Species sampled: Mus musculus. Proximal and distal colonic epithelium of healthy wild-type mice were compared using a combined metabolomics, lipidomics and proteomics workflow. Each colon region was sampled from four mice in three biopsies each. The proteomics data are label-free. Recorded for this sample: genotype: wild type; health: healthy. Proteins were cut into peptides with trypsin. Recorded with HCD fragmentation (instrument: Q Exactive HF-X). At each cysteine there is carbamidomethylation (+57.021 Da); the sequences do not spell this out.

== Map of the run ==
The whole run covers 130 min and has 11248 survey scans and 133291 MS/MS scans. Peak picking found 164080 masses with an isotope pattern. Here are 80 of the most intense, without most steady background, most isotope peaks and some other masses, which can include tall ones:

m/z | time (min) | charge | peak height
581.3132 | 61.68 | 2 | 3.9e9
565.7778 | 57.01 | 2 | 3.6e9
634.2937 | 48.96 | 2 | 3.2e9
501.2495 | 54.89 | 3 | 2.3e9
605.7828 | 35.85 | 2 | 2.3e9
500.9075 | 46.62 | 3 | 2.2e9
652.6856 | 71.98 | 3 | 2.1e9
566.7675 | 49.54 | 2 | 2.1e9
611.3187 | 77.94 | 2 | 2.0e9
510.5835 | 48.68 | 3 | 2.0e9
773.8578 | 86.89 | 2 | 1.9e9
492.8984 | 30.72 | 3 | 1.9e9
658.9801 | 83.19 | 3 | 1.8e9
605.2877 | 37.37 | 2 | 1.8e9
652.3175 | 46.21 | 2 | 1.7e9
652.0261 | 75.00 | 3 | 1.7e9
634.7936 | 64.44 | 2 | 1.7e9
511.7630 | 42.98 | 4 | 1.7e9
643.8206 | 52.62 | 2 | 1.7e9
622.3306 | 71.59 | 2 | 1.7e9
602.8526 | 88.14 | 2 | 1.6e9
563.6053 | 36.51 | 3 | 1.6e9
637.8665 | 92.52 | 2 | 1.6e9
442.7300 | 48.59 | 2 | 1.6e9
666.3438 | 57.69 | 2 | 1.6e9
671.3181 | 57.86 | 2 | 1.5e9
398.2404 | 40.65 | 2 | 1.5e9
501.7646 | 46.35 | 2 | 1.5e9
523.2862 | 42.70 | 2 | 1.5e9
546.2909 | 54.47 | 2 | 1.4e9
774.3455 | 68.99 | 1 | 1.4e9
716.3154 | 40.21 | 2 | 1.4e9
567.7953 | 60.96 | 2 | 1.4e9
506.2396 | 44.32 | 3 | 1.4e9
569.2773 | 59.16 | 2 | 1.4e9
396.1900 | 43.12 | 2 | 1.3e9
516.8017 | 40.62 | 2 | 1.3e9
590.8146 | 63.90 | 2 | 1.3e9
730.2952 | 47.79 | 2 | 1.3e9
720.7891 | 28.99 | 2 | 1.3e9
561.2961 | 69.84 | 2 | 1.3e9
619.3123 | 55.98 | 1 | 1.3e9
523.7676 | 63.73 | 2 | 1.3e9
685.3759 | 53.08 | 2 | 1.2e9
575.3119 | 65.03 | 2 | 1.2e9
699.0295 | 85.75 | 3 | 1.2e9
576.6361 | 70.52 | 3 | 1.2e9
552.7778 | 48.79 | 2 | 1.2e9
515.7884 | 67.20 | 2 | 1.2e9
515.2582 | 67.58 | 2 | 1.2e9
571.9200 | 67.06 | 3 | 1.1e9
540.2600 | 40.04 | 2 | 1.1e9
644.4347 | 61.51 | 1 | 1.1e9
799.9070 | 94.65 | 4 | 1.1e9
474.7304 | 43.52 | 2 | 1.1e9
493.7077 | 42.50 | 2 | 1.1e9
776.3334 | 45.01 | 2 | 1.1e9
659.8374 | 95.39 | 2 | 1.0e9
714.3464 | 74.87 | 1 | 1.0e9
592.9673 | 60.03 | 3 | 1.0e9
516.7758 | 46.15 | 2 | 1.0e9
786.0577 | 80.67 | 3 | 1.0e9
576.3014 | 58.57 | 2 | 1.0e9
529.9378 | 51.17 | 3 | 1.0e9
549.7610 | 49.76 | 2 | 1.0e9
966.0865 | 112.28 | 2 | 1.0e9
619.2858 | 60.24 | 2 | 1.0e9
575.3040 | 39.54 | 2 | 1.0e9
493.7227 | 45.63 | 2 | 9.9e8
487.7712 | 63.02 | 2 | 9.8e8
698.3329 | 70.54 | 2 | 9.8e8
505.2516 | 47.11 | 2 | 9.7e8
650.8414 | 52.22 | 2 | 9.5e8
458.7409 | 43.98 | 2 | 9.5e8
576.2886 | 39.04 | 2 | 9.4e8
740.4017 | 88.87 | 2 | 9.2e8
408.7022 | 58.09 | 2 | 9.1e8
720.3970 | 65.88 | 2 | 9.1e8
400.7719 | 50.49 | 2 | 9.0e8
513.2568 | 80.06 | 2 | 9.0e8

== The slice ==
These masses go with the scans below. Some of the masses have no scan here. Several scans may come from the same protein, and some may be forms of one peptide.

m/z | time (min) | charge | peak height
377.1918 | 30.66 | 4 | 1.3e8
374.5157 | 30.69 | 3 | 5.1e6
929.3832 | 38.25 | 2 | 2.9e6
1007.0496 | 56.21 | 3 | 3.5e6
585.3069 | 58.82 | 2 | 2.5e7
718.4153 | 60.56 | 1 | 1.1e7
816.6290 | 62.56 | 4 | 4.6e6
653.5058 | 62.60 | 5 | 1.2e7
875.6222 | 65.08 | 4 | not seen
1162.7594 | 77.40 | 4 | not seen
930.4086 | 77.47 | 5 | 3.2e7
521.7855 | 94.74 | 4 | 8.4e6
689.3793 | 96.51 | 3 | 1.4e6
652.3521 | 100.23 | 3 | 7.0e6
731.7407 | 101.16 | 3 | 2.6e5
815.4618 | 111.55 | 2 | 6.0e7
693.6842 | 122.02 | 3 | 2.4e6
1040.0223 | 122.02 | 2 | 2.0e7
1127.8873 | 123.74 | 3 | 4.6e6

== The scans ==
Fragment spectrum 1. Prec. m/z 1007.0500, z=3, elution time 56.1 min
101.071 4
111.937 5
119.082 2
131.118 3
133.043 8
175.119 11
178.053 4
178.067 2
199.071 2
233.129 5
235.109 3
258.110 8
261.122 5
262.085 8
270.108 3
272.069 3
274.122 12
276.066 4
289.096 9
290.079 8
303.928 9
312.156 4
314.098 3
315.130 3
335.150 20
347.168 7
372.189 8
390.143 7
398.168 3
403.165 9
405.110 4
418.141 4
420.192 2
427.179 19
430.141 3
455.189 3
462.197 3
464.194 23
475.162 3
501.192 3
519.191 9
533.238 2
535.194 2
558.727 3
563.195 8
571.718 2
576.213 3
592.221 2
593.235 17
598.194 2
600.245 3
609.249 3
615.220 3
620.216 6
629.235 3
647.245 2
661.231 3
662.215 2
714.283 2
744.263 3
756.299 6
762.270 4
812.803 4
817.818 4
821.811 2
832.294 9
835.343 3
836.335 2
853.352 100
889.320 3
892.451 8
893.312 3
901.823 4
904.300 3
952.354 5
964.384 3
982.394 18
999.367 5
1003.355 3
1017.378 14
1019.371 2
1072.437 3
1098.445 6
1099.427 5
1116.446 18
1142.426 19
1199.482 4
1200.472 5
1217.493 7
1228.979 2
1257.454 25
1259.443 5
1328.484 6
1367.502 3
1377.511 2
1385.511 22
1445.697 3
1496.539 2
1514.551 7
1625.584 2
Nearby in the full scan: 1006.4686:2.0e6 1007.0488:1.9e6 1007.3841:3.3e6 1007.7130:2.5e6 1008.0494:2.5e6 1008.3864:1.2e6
Candidate peptides:
  LCECGPDGQVTCQEGADCEPYEECR (prob. 0.99)
Marked peaks: {"175.119": "y1+", "335.150": "y2+", "464.194": "y3+", "593.235": "y4+", "756.299": "y5+", "853.352": "y6+", "427.179": "y6++", "982.394": "y7+", "1142.426": "y8+", "571.718": "y8++", "1257.454": "y9+", "629.235": "y9++", "1328.484": "y10+", "1385.511": "y11+", "1514.551": "y12+", "821.811": "y13++", "901.823": "y14++", "952.354": "y15++", "1200.472": "y20++", "1228.979": "y21++", "274.122": "b2+", "403.165": "b3+", "563.195": "b4+", "620.216": "b5+", "832.294": "b7+", "889.320": "b8+", "1017.378": "b9+", "1116.446": "b10+", "1217.493": "b11+", "576.213": "y4-NH3+", "835.343": "y6-H2O+", "964.384": "y7-H2O+", "1367.502": "y11-H2O+", "1496.539": "y12-H2O+", "1625.584": "y13-NH3+", "812.803": "y13-H2O++", "893.312": "y14-NH3++", "999.367": "b9-H2O+", "1098.445": "b10-H2O+", "1099.427": "b10-NH3+", "1199.482": "b11-H2O+", "592.221": "a5+", "233.129": "internal PY-CO", "258.110": "internal QE", "261.122": "internal PY", "262.085": "internal TC", "270.108": "internal GPD", "272.069": "internal CE-H2O", "276.066": "internal DC", "289.096": "internal CQ", "290.079": "internal CE", "315.130": "internal QEG", "390.143": "internal TCQ", "398.168": "internal PDGQ", "405.110": "internal DCE", "418.141": "internal CQE", "430.141": "internal CGPD", "475.162": "internal CQEG", "519.191": "internal TCQE", "101.071": "Q immonium", "133.043": "C(cam) immonium"}

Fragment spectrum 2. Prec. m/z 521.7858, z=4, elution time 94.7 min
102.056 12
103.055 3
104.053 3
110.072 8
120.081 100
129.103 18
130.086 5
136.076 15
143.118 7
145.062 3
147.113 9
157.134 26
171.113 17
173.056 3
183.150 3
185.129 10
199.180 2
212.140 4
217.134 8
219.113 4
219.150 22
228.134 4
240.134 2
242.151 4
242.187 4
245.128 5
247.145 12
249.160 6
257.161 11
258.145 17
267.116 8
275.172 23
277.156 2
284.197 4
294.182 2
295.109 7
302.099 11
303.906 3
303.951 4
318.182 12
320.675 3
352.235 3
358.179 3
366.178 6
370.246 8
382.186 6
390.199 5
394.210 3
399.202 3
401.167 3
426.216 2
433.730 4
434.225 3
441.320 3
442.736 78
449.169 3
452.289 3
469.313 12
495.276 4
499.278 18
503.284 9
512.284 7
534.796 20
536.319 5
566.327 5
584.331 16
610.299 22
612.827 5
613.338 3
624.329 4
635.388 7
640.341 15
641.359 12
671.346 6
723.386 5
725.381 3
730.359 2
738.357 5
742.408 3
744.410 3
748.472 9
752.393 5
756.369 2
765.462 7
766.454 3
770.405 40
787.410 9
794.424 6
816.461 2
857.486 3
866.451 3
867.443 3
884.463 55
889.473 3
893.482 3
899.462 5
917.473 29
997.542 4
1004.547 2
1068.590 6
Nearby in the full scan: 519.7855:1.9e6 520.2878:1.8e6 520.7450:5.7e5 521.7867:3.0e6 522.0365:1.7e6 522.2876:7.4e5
Candidate peptides:
  KLQVN[Deamidated]GEFVALPFHLDQK (prob. 0.80)
  anything else (prob. 0.20)
Marked peaks: {"147.113": "y1+", "275.172": "y2+", "390.199": "y3+", "503.284": "y4+", "640.341": "y5+", "320.675": "y5++", "787.410": "y6+", "394.210": "y6++", "884.463": "y7+", "442.736": "y7++", "997.542": "y8+", "499.278": "y8++", "1068.590": "y9+", "534.796": "y9++", "242.187": "b2+", "370.246": "b3+", "469.313": "b4+", "641.359": "b6+", "770.405": "b7+", "917.473": "b8+", "129.103": "y1-H2O+", "130.086": "y1-NH3+", "257.161": "y2-H2O+", "258.145": "y2-NH3+", "866.451": "y7-H2O+", "867.443": "y7-NH3+", "433.730": "y7-H2O++", "434.225": "y7-NH3++", "352.235": "b3-H2O+", "452.289": "b4-NH3+", "566.327": "b5-H2O+", "752.393": "b7-H2O+", "899.462": "b8-H2O+", "441.320": "a4+", "742.408": "a7+", "889.473": "a8+", "143.118": "internal VA-CO", "145.062": "internal N[Deamidated]G-CO", "157.134": "internal AL-CO", "171.113": "internal VA", "173.056": "internal N[Deamidated]G", "185.129": "internal AL", "217.134": "internal PF-CO", "219.150": "internal FV-CO", "228.134": "internal QV", "242.151": "internal LQ", "245.128": "internal PF", "247.145": "internal FV", "284.197": "internal VAL", "302.099": "internal N[Deamidated]GE", "318.182": "internal FVA", "366.178": "internal HLD", "382.186": "internal PFH", "401.167": "internal VN[Deamidated]GE", "449.169": "internal N[Deamidated]GEF", "495.276": "internal LPFH", "610.299": "internal PFHLD", "738.357": "internal PFHLDQ", "102.056": "E immonium", "110.072": "H immonium", "120.081": "F immonium"}

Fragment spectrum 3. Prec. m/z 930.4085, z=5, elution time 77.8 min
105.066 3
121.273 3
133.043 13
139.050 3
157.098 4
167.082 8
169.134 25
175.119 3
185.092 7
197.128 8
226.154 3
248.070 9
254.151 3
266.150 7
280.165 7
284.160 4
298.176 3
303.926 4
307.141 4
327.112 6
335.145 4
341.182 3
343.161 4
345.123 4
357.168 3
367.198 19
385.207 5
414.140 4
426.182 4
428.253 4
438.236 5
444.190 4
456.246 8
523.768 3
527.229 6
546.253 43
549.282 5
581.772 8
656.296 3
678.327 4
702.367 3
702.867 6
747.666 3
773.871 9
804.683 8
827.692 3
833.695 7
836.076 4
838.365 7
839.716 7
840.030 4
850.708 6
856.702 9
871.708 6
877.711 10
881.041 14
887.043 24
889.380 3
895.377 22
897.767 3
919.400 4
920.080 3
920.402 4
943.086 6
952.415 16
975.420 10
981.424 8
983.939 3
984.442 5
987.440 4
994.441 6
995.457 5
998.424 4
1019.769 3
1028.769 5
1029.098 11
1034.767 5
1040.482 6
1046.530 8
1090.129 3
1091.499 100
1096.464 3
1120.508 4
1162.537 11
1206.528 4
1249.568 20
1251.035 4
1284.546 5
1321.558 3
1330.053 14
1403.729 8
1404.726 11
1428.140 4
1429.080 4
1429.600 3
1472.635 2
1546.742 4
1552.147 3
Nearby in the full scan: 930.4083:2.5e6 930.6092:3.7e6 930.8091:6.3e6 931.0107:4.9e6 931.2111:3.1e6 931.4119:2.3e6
Candidate peptides:
  KPDFCPLQCPAHSHYQLCGDSCPVSCPSLSAPVGCETICR (prob. 0.99)
Marked peaks: {"175.119": "y1+", "549.282": "y4+", "678.327": "y5+", "895.377": "y7+", "994.441": "y8+", "1091.499": "y9+", "546.253": "y9++", "1162.537": "y10+", "581.772": "y10++", "1249.568": "y11+", "1546.742": "y14+", "773.871": "y14++", "995.457": "y18++", "226.154": "b2+", "341.182": "b3+", "983.939": "b16++", "656.296": "b16+++", "1040.482": "b17++", "1120.508": "b18++", "1206.528": "b20++", "804.683": "b20+++", "833.695": "b21+++", "1330.053": "b22++", "887.043": "b22+++", "952.415": "b24+++", "981.424": "b25+++", "1034.767": "b26+++", "105.066": "b2-NH3++", "975.420": "b16-NH3++", "157.098": "internal VG", "167.082": "internal PS-H2O", "169.134": "internal PV-CO", "185.092": "internal PS", "197.128": "internal PV", "248.070": "internal SC", "254.151": "internal PVG", "266.150": "internal PVS-H2O", "280.165": "internal PSL-H2O", "284.160": "internal PVS", "298.176": "internal PSL", "327.112": "internal SCP-H2O", "345.123": "internal SCP", "385.207": "internal PSLS", "444.190": "internal SCPV", "456.246": "internal PSLSA", "133.043": "C(cam) immonium", "984.442": "b16++ M+1"}

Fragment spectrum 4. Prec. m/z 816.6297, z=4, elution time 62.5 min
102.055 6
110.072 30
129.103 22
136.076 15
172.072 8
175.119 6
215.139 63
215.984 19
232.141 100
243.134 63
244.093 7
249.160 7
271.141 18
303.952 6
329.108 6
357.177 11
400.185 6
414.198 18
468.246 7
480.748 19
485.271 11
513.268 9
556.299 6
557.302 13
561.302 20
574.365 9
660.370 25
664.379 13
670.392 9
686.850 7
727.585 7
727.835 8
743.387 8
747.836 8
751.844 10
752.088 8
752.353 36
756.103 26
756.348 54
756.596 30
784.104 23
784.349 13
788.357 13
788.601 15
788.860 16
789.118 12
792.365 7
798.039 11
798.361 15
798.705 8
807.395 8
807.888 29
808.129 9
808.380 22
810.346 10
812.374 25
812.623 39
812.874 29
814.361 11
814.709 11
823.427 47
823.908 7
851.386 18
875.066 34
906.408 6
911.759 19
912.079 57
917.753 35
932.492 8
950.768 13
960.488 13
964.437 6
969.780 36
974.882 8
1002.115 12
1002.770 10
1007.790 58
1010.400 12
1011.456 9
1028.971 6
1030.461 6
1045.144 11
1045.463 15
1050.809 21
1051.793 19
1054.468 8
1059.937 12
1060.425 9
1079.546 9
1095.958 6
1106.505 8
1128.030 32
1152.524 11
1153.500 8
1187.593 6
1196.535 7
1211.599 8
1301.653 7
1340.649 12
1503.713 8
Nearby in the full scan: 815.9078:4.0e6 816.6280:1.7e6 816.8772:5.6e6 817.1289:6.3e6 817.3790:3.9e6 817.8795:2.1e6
Candidate peptides:
  IENGVQACHPTGCGHCLANGGLHYVTLDGR (prob. 0.99)
Marked peaks: {"175.119": "y1+", "232.141": "y2+", "561.302": "y5+", "660.370": "y6+", "823.427": "y7+", "960.488": "y8+", "480.748": "y8++", "1301.653": "y12+", "686.850": "y13++", "743.387": "y14++", "1028.971": "y19++", "1128.030": "y21++", "752.353": "y21+++", "1196.535": "y22++", "798.039": "y22+++", "851.386": "y23+++", "875.066": "y24+++", "917.753": "y25+++", "950.768": "y26+++", "969.780": "y27+++", "727.585": "y27++++", "1007.790": "y28+++", "1050.809": "y29+++", "788.357": "y29++++", "243.134": "b2+", "357.177": "b3+", "414.198": "b4+", "513.268": "b5+", "1106.505": "b10+", "1095.958": "b21++", "1152.524": "b22++", "814.361": "b23+++", "1011.456": "b28+++", "1030.461": "b29+++", "215.139": "a2+", "485.271": "a5+", "812.374": "precursor-NH3++++", "172.072": "internal NG", "244.093": "internal EN", "271.141": "internal NGV", "400.185": "internal ENGV", "102.055": "E immonium", "110.072": "H immonium", "136.076": "Y immonium", "727.835": "y27++++ M+1", "788.601": "y29++++ M+1", "812.623": "precursor-NH3++++ M+1", "812.874": "precursor-NH3++++ M+2"}

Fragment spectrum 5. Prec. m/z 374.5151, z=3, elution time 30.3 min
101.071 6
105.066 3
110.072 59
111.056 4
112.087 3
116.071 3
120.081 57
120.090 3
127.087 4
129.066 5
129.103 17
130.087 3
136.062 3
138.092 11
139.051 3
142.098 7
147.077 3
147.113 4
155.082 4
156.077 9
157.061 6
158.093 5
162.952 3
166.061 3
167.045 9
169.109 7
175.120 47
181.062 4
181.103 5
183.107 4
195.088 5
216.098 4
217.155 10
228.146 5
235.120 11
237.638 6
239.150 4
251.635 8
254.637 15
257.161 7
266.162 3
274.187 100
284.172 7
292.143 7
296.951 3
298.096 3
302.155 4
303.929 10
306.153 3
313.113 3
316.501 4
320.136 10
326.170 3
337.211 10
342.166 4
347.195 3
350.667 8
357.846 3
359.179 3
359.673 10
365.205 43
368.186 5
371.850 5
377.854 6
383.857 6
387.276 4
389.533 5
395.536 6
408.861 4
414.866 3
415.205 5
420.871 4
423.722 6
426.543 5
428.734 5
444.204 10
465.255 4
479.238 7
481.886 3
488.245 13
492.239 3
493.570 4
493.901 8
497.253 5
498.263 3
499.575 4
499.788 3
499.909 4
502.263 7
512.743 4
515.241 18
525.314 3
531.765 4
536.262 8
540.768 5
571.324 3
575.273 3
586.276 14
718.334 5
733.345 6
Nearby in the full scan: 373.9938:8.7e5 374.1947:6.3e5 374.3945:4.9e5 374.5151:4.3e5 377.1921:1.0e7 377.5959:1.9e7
Candidate peptides:
  PHGPFAACHK (prob. 0.99)
Marked peaks: {"147.113": "y1+", "284.172": "y2+", "444.204": "y3+", "515.241": "y4+", "586.276": "y5+", "733.345": "y6+", "512.743": "y9++", "342.166": "y9+++", "235.120": "b2+", "292.143": "b3+", "536.262": "b5+", "129.103": "y1-H2O+", "130.087": "y1-NH3+", "266.162": "y2-H2O+", "110.072": "H immonium", "120.081": "F immonium"}

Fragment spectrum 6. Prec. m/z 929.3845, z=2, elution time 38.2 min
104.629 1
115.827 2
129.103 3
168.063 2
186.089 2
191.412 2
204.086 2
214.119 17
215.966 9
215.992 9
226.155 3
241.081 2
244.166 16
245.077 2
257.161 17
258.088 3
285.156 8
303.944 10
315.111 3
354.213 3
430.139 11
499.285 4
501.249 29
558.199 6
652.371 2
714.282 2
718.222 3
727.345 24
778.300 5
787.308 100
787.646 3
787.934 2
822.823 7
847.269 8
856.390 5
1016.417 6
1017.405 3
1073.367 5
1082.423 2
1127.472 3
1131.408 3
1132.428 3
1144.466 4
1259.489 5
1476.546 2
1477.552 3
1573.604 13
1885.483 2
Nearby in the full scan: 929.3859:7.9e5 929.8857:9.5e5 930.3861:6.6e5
Candidate peptides:
  VGGAPGCDQCEPEPCPK (prob. 0.99)
Marked peaks: {"244.166": "y2+", "501.249": "y4+", "727.345": "y6+", "856.390": "y7+", "1016.417": "y8+", "1144.466": "y9+", "1259.489": "y10+", "1476.546": "y12+", "1573.604": "y13+", "787.308": "y13++", "822.823": "y14++", "214.119": "b3+", "285.156": "b4+", "714.282": "b8+", "1131.408": "b11+", "226.155": "y2-H2O+", "778.300": "y13-H2O++", "129.103": "a2+", "257.161": "a4+", "258.088": "internal PC", "315.111": "internal PGC", "430.139": "internal PGCD", "558.199": "internal PGCDQ", "718.222": "internal PGCDQC", "1477.552": "y12+ M+1"}

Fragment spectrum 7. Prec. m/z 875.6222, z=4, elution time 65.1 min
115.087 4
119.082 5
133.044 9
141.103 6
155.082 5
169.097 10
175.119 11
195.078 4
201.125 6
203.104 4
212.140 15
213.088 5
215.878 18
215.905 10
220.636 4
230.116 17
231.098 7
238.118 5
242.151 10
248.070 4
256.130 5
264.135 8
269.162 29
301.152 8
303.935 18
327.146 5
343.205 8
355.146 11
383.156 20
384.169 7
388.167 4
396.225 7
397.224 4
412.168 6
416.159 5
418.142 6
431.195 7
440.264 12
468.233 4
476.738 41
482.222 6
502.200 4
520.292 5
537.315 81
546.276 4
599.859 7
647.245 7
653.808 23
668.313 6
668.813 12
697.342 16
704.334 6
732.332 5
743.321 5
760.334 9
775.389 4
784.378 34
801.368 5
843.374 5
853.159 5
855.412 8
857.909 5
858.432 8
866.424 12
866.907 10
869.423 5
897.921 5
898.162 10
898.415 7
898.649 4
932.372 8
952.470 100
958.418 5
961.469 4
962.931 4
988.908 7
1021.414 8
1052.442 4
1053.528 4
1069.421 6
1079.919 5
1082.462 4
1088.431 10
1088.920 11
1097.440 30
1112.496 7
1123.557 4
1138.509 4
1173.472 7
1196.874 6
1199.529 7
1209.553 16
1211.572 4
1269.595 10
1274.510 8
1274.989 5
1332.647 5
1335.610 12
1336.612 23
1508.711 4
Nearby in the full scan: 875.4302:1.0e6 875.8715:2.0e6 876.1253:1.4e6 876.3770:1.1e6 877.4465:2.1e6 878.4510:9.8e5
Candidate peptides:
  TQAGCEITCPDNSHYELCGPPCPASCPPPAR (prob. 0.99)
Marked peaks: {"175.119": "y1+", "343.205": "y3+", "440.264": "y4+", "220.636": "y4++", "537.315": "y5+", "269.162": "y5++", "697.342": "y6+", "784.378": "y7+", "855.412": "y8+", "952.470": "y9+", "476.738": "y9++", "1112.496": "y10+", "1209.553": "y11+", "653.808": "y12++", "230.116": "b2+", "301.152": "b3+", "647.245": "b6+", "760.334": "b7+", "1021.414": "b9+", "932.372": "b16++", "988.908": "b17++", "1097.440": "b19++", "1274.510": "b22++", "520.292": "y5-NH3+", "213.088": "b2-NH3+", "843.374": "b8-H2O+", "1088.431": "b19-H2O++", "1088.920": "b19-NH3++", "732.332": "a7+", "141.103": "internal PA-CO", "155.082": "internal GP", "169.097": "internal PA", "238.118": "internal PAS-H2O", "248.070": "internal SC", "256.130": "internal PAS", "355.146": "internal PPC", "412.168": "internal CGPP", "416.159": "internal CPAS", "418.142": "internal AGCE", "133.044": "C(cam) immonium"}

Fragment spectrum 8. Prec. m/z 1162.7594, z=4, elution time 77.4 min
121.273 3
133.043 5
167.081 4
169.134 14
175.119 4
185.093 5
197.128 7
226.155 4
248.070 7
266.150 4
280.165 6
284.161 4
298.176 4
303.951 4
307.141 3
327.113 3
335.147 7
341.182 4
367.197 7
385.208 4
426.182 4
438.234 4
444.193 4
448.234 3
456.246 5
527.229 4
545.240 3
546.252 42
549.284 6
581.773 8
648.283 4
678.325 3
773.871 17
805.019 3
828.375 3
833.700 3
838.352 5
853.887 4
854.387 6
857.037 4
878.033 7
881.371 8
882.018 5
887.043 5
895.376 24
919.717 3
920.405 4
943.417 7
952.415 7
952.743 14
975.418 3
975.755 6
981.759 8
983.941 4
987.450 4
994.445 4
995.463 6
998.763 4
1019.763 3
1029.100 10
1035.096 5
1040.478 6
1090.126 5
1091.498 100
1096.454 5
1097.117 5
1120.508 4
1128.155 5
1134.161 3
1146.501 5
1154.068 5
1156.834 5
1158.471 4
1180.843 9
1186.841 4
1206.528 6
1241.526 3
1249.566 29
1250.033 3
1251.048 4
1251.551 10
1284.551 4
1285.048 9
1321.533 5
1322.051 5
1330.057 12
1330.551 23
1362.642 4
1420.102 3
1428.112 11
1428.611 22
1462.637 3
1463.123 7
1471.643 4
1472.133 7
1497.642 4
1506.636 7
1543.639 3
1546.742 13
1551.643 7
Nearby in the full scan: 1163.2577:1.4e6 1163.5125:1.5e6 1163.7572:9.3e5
The same neutral mass as scan 3, at another charge and at about the same time. Recurring here: that scan's y8+, y9+, y9++, y10++, y11+, y14+, y14++ and y18++.
Candidate peptides:
  KPDFCPLQCPAHSHYQLCGDSCPVSCPSLSAPVGCETICR (prob. 0.99)
Marked peaks: {"175.119": "y1+", "335.147": "y2+", "448.234": "y3+", "549.284": "y4+", "678.325": "y5+", "838.352": "y6+", "895.376": "y7+", "994.445": "y8+", "1091.498": "y9+", "546.252": "y9++", "581.773": "y10++", "1249.566": "y11+", "1362.642": "y12+", "1546.742": "y14+", "773.871": "y14++", "853.887": "y15++", "995.463": "y18++", "1285.048": "y23++", "226.155": "b2+", "341.182": "b3+", "648.283": "b5+", "1146.501": "b9+", "983.941": "b16++", "1040.478": "b17++", "1120.508": "b18++", "1206.528": "b20++", "1250.033": "b21++", "833.700": "b21+++", "1330.057": "b22++", "887.043": "b22+++", "1428.112": "b24++", "952.415": "b24+++", "1471.643": "b25++", "1551.643": "b26++", "975.418": "b16-NH3++", "1241.526": "b21-NH3++", "1321.533": "b22-NH3++", "1462.637": "b25-H2O++", "1463.123": "b25-NH3++", "167.081": "internal PS-H2O", "169.134": "internal PV-CO", "185.093": "internal PS", "197.128": "internal PV", "248.070": "internal SC", "266.150": "internal PVS-H2O", "280.165": "internal PSL-H2O", "284.161": "internal PVS", "298.176": "internal PSL", "385.208": "internal PSLS", "444.193": "internal SCPV", "456.246": "internal PSLSA", "133.043": "C(cam) immonium", "854.387": "y15++ M+1", "952.743": "b24+++ M+1", "1330.551": "b22++ M+1", "1428.611": "b24++ M+1", "1472.133": "b25++ M+1"}

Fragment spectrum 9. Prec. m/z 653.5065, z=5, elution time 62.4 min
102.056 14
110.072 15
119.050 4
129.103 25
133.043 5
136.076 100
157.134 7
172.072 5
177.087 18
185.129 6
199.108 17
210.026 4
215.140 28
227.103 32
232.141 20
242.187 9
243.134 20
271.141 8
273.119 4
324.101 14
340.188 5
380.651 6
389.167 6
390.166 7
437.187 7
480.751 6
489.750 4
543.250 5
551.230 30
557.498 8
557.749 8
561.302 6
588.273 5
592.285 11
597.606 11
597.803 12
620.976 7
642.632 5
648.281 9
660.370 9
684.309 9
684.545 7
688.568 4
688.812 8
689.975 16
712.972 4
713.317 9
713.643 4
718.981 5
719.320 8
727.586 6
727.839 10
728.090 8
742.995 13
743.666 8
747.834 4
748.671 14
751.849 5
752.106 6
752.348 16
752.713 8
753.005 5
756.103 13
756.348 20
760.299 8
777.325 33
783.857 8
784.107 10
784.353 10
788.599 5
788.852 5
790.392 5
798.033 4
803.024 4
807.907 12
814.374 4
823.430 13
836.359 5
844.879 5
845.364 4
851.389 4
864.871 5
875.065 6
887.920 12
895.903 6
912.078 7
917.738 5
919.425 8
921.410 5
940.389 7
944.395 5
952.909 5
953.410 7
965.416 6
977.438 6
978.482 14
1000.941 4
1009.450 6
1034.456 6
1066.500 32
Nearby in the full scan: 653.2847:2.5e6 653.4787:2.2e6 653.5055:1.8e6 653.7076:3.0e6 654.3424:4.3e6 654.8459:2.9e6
The same neutral mass as scan 4, at another charge and at about the same time. The peaks in common include that scan's y6+, y7+, y8++, y21+++, y22+++, y23+++, y24+++ and y25+++.
Candidate peptides:
  IENGVQACHPTGCGHCLANGGLHYVTLDGR (prob. 0.90)
Marked peaks: {"232.141": "y2+", "561.302": "y5+", "660.370": "y6+", "823.430": "y7+", "480.751": "y8++", "752.348": "y21+++", "798.033": "y22+++", "851.389": "y23+++", "875.065": "y24+++", "917.738": "y25+++", "243.134": "b2+", "1009.450": "b9+", "814.374": "b23+++", "215.140": "a2+", "271.141": "internal NGV", "102.056": "E immonium", "110.072": "H immonium", "133.043": "C(cam) immonium", "136.076": "Y immonium"}

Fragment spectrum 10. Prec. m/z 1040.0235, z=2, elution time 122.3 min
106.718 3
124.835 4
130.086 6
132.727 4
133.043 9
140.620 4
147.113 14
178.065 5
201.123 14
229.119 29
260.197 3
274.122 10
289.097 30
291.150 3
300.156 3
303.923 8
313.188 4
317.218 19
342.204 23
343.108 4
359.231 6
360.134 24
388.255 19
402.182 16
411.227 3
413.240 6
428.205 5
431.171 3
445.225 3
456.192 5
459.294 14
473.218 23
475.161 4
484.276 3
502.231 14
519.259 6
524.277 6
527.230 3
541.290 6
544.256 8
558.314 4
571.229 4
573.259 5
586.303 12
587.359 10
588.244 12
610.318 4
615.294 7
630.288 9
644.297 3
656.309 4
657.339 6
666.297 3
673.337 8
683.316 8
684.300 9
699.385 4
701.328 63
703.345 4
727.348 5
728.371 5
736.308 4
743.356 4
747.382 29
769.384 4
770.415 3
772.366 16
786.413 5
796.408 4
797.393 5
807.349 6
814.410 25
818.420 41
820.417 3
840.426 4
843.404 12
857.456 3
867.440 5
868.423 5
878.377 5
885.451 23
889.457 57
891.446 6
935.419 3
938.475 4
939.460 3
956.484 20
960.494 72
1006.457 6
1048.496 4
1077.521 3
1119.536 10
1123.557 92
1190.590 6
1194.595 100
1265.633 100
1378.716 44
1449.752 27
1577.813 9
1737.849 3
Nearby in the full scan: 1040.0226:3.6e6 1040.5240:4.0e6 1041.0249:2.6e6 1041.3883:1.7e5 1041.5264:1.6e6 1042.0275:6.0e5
Candidate peptides:
  DILCQALAAYAAACQAAGIK (prob. 0.99)
Marked peaks: {"147.113": "y1+", "260.197": "y2+", "317.218": "y3+", "388.255": "y4+", "459.294": "y5+", "747.382": "y7+", "818.420": "y8+", "889.457": "y9+", "960.494": "y10+", "1123.557": "y11+", "1194.595": "y12+", "1265.633": "y13+", "1378.716": "y14+", "1449.752": "y15+", "1577.813": "y16+", "1737.849": "y17+", "229.119": "b2+", "342.204": "b3+", "502.231": "b4+", "630.288": "b5+", "701.328": "b6+", "814.410": "b7+", "885.451": "b8+", "956.484": "b9+", "1190.590": "b11+", "130.086": "y1-NH3+", "683.316": "b6-H2O+", "684.300": "b6-NH3+", "796.408": "b7-H2O+", "797.393": "b7-NH3+", "867.440": "b8-H2O+", "868.423": "b8-NH3+", "938.475": "b9-H2O+", "939.460": "b9-NH3+", "201.123": "a2+", "673.337": "a6+", "857.456": "a8+", "274.122": "internal LC", "289.097": "internal CQ", "313.188": "internal QAL", "360.134": "internal CQA", "402.182": "internal LCQ", "431.171": "internal AACQ", "473.218": "internal LCQA", "133.043": "C(cam) immonium"}

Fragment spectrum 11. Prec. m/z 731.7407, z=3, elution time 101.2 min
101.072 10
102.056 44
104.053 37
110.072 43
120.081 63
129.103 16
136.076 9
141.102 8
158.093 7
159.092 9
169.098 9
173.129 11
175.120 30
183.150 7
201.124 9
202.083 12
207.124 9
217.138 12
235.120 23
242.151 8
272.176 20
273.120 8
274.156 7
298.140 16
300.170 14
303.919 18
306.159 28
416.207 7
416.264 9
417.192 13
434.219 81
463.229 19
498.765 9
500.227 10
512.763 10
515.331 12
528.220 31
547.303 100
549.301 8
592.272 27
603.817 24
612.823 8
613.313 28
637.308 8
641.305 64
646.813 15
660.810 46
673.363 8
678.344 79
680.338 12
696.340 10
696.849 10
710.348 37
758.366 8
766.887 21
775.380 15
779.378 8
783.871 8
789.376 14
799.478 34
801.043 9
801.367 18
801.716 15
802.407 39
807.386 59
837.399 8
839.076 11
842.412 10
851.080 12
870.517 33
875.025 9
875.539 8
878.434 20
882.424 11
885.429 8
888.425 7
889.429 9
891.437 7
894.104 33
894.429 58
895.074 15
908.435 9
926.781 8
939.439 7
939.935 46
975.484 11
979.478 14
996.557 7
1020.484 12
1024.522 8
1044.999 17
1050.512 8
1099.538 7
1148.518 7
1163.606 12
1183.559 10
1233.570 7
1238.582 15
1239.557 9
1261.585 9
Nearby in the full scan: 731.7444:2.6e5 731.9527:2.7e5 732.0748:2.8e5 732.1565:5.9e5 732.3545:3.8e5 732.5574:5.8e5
Candidate peptides:
  NSAGDPQRVVVTVAGQVVGLAR (prob. 0.90)
Marked peaks: {"175.120": "y1+", "416.264": "y4+", "515.331": "y5+", "799.478": "y8+", "870.517": "y9+", "875.025": "y17++", "202.083": "b2+", "273.120": "b3+", "463.229": "b9++", "1024.522": "b10+", "512.763": "b10++", "612.823": "b12++", "158.093": "y1-NH3+", "603.817": "b12-H2O++", "101.072": "Q immonium"}
Another precursor seems to contribute: FGGEHIPNSPFHVLACDPLPHVEEPAEMLQMR [z=5] - y2+ 306.159, y3+ 434.219, b5+ 528.220, y4+ 547.303, b6+ 641.305, y5+ 678.344, y6+ 807.386, b9+ 939.439, y8+ 975.484, b11+ 1183.559, y10+ 1233.570

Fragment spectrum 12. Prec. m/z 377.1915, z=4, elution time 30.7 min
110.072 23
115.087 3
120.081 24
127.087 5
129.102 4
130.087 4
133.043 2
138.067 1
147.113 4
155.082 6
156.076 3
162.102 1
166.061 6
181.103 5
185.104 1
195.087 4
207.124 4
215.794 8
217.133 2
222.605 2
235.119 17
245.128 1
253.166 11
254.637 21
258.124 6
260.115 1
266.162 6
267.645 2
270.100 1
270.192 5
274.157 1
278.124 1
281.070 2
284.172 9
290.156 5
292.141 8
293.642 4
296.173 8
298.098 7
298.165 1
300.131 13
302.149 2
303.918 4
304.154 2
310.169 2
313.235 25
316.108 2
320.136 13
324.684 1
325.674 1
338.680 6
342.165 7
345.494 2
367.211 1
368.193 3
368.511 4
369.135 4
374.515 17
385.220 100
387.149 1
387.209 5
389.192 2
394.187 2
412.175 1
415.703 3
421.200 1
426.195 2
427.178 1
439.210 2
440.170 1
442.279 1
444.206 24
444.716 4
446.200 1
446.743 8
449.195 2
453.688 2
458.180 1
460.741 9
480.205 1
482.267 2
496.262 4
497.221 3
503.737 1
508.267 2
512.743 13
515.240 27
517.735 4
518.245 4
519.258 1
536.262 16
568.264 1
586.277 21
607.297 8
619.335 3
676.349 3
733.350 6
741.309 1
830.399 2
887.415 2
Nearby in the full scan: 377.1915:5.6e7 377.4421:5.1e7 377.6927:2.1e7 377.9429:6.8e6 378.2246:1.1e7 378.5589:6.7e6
Against scan 5, this peptide measures about 384.21 Da heavier. The two peak together, so the shorter may have broken off the longer in the ion source. The peaks in common include scan 5's y1+, y2+, y3+, y4+, y5+, y6+, y9++ and y9+++. Moved by the same mass: that scan's b2+ to 619.335 (b5+ here), b3+ to 676.349 (b6+ here).
Candidate peptides:
  IRDPHGPFAACHK (prob. 0.99)
Marked peaks: {"147.113": "y1+", "284.172": "y2+", "444.206": "y3+", "222.605": "y3++", "515.240": "y4+", "258.124": "y4++", "586.277": "y5+", "293.642": "y5++", "733.350": "y6+", "830.399": "y7+", "415.703": "y7++", "887.415": "y8+", "512.743": "y9++", "342.165": "y9+++", "374.515": "y10+++", "270.192": "b2+", "385.220": "b3+", "482.267": "b4+", "619.335": "b5+", "310.169": "b5++", "676.349": "b6+", "338.680": "b6++", "387.209": "b7++", "460.741": "b8++", "496.262": "b9++", "129.102": "y1-H2O+", "130.087": "y1-NH3+", "266.162": "y2-H2O+", "426.195": "y3-H2O+", "427.178": "y3-NH3+", "253.166": "b2-NH3+", "127.087": "b2-NH3++", "367.211": "b3-H2O+", "368.193": "b3-NH3+", "155.082": "internal GP", "195.087": "internal HG", "207.124": "internal PH-CO", "217.133": "internal PF-CO", "235.119": "internal PH", "245.128": "internal PF", "270.100": "internal CH-CO", "292.141": "internal PHG", "298.098": "internal CH", "302.149": "internal GPF", "369.135": "internal ACH", "389.192": "internal PHGP", "439.210": "internal HGPF", "440.170": "internal AACH", "536.262": "internal PHGPF", "607.297": "internal PHGPFA", "110.072": "H immonium", "120.081": "F immonium", "133.043": "C(cam) immonium"}

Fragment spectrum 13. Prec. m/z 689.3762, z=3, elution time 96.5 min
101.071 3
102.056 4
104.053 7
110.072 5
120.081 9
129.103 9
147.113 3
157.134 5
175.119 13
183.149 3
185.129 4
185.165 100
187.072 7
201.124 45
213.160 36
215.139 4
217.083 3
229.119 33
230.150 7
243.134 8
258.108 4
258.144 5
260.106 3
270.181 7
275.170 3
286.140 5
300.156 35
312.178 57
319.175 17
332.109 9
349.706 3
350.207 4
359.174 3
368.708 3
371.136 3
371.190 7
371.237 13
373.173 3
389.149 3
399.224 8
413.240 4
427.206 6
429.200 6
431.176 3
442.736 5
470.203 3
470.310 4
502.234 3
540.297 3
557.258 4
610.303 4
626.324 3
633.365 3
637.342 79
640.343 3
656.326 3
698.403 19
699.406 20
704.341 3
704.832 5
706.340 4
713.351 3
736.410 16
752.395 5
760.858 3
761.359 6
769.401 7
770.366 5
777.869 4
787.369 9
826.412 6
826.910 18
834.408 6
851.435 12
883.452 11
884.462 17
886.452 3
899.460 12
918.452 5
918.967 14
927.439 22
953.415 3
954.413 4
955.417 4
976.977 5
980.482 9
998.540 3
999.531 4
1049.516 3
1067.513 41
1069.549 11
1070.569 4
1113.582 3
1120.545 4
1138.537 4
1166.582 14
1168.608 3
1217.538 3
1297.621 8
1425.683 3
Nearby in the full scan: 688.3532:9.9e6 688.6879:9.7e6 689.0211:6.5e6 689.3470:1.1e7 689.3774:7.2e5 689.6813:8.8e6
Candidate peptides: no confident match

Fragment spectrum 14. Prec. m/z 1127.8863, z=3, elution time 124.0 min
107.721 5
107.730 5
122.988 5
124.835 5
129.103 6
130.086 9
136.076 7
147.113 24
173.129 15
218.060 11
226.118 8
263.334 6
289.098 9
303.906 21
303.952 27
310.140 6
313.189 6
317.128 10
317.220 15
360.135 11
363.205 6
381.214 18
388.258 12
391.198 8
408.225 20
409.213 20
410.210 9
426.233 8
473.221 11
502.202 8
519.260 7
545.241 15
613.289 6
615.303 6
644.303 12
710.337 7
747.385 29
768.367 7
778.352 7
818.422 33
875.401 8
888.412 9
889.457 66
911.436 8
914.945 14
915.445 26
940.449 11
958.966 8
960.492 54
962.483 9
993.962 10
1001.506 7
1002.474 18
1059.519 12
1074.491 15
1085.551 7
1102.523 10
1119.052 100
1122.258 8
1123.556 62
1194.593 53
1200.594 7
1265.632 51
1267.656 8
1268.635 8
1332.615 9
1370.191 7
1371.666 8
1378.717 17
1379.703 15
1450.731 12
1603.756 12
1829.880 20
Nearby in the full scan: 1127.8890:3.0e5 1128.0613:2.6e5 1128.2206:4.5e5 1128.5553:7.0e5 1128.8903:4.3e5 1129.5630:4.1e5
Relative to scan 10, the neutral mass is about 1302.60 Da heavier. Shared peaks include scan 10's y7+, y8+, y9+, y10+, y11+, y12+, y13+ and y14+.
Candidate peptides:
  GCVLDVCLGGGSKDILCQALAAYAAACQAAGIK (prob. 0.90)
Marked peaks: {"147.113": "y1+", "317.220": "y3+", "388.258": "y4+", "747.385": "y7+", "818.422": "y8+", "889.457": "y9+", "960.492": "y10+", "1123.556": "y11+", "1194.593": "y12+", "1265.632": "y13+", "1378.717": "y14+", "218.060": "b2+", "317.128": "b3+", "545.241": "b5+", "644.303": "b6+", "1002.474": "b19++", "129.103": "y1-H2O+", "130.086": "y1-NH3+", "993.962": "b19-NH3++", "289.098": "internal CQ", "313.189": "internal QAL", "360.135": "internal CQA", "473.221": "internal LCQA", "136.076": "Y immonium"}

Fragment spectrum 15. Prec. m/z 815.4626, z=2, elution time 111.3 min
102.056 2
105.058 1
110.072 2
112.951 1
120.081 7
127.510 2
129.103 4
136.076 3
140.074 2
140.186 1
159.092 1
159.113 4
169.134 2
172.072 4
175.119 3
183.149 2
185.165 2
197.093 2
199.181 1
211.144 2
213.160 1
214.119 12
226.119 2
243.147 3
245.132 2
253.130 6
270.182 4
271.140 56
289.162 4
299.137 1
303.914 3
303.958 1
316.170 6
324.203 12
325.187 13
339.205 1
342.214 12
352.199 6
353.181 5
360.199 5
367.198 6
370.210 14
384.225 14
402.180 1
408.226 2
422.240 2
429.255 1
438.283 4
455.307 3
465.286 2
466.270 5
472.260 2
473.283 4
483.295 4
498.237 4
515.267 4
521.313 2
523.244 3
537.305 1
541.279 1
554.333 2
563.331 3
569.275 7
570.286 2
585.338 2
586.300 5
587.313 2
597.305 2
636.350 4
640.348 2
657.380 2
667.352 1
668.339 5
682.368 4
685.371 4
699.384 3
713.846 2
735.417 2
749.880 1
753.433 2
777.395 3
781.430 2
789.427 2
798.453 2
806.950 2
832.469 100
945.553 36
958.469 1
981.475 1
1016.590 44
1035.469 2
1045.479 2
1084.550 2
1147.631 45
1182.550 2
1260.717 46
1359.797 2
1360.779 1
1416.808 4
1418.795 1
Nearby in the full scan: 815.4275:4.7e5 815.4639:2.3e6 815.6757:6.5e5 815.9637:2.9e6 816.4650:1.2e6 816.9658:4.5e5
Candidate peptides:
  VNGVLMALPVYLAGGR (prob. 0.98)
Marked peaks: {"175.119": "y1+", "289.162": "y3+", "360.199": "y4+", "473.283": "y5+", "636.350": "y6+", "735.417": "y7+", "832.469": "y8+", "945.553": "y9+", "1016.590": "y10+", "1147.631": "y11+", "1260.717": "y12+", "1416.808": "y14+", "214.119": "b2+", "271.140": "b3+", "370.210": "b4+", "483.295": "b5+", "685.371": "b7+", "798.453": "b8+", "408.226": "y8-NH3++", "197.093": "b2-NH3+", "253.130": "b3-H2O+", "352.199": "b4-H2O+", "353.181": "b4-NH3+", "465.286": "b5-H2O+", "466.270": "b5-NH3+", "597.305": "b6-NH3+", "668.339": "b7-NH3+", "781.430": "b8-NH3+", "243.147": "a3+", "342.214": "a4+", "657.380": "a7+", "806.950": "precursor-NH3++", "172.072": "internal NG", "183.149": "internal LP-CO", "185.165": "internal VL-CO", "211.144": "internal LP", "213.160": "internal VL", "245.132": "internal LM", "270.182": "internal GVL", "316.170": "internal LMA", "384.225": "internal NGVL", "429.255": "internal LMAL", "136.076": "Y immonium"}

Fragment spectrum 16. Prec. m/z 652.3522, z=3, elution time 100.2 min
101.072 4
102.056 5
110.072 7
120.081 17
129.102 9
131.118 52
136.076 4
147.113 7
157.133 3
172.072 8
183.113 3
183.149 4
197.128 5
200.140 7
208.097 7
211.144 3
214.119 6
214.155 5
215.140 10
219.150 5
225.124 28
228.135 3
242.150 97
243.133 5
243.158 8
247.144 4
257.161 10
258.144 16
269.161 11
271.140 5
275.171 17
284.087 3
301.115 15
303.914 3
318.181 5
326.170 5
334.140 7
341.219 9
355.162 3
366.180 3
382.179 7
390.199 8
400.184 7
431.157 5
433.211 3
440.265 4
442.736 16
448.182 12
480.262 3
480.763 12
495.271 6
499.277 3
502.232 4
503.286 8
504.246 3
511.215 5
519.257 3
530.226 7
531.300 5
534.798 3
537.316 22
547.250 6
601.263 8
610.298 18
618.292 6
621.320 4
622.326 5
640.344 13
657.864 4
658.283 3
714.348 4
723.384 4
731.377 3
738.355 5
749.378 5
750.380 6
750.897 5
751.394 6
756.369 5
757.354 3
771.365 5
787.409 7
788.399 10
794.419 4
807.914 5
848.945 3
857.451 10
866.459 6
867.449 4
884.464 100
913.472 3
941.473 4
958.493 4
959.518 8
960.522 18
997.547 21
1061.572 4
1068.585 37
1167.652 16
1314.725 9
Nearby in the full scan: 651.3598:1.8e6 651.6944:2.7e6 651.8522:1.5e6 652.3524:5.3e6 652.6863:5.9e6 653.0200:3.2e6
Candidate peptides:
  LQVNGEFVALPFHLDQK (prob. 0.99)
Marked peaks: {"147.113": "y1+", "275.171": "y2+", "390.199": "y3+", "503.286": "y4+", "640.344": "y5+", "787.409": "y6+", "884.464": "y7+", "442.736": "y7++", "997.547": "y8+", "499.277": "y8++", "1068.585": "y9+", "534.798": "y9++", "1167.652": "y10+", "1314.725": "y11+", "657.864": "y11++", "750.897": "y13++", "807.914": "y14++", "857.451": "y15++", "242.150": "b2+", "341.219": "b3+", "788.399": "b7+", "958.493": "b9+", "129.102": "y1-H2O+", "257.161": "y2-H2O+", "258.144": "y2-NH3+", "622.326": "y5-H2O+", "866.459": "y7-H2O+", "848.945": "y15-NH3++", "225.124": "b2-NH3+", "771.365": "b7-NH3+", "941.473": "b9-NH3+", "214.155": "a2+", "172.072": "internal NG", "183.149": "internal LP-CO", "200.140": "internal QV-CO", "211.144": "internal LP", "214.119": "internal VN", "219.150": "internal FV-CO", "228.135": "internal QV", "247.144": "internal FV", "271.140": "internal VNG", "301.115": "internal NGE", "318.181": "internal FVA", "334.140": "internal GEF", "366.180": "internal HLD", "400.184": "internal VNGE", "433.211": "internal GEFV", "448.182": "internal NGEF", "495.271": "internal LPFH", "610.298": "internal PFHLD", "738.355": "internal PFHLDQ", "101.072": "Q immonium", "102.056": "E immonium", "110.072": "H immonium", "120.081": "F immonium", "751.394": "y13++ M+1"}

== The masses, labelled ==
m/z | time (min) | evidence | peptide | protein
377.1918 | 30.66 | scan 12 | IRDPHGPFAACHK | Fcgbp
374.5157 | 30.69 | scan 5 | PHGPFAACHK | Fcgbp
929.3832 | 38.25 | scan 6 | VGGAPGCDQCEPEPCPK | Fcgbp
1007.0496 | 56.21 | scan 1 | LCECGPDGQVTCQEGADCEPYEECR | Fcgbp
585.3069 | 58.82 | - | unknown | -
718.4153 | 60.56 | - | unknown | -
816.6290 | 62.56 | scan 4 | IENGVQACHPTGCGHCLANGGLHYVTLDGR | Fcgbp
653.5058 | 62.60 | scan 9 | IENGVQACHPTGCGHCLANGGLHYVTLDGR | Fcgbp
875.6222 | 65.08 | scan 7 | TQAGCEITCPDNSHYELCGPPCPASCPPPAR | Fcgbp
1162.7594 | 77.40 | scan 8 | KPDFCPLQCPAHSHYQLCGDSCPVSCPSLSAPVGCETICR | Fcgbp
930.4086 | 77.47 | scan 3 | KPDFCPLQCPAHSHYQLCGDSCPVSCPSLSAPVGCETICR | Fcgbp
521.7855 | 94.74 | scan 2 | KLQVN[Deamidated]GEFVALPFHLDQK (uncertain) | Fcgbp, if the peptide is right
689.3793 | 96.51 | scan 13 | unknown | -
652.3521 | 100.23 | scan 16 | LQVNGEFVALPFHLDQK | Fcgbp
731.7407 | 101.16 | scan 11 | NSAGDPQRVVVTVAGQVVGLAR | Fcgbp
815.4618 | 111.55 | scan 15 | VNGVLMALPVYLAGGR | Fcgbp
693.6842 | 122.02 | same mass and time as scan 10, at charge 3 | DILCQALAAYAAACQAAGIK | Fcgbp
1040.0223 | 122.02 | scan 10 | DILCQALAAYAAACQAAGIK | Fcgbp
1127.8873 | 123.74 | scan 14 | GCVLDVCLGGGSKDILCQALAAYAAACQAAGIK | Fcgbp

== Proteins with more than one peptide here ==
- Scans 1, 3, 4, 5, 6, 7, 8, 9, 10, 11, 12, 14, 15 and 16: 12 peptides of Mucin-2 (Fcgbp, E9Q9C6). These scans cover residues 1336-1351, 1484-1516, 1522-1552, 1731-1747, 1814-1830, 1909-1948, 1994-2048, 2080-2101 and 2231-2243 of its 2583 residues. Scan 2 may belong here too.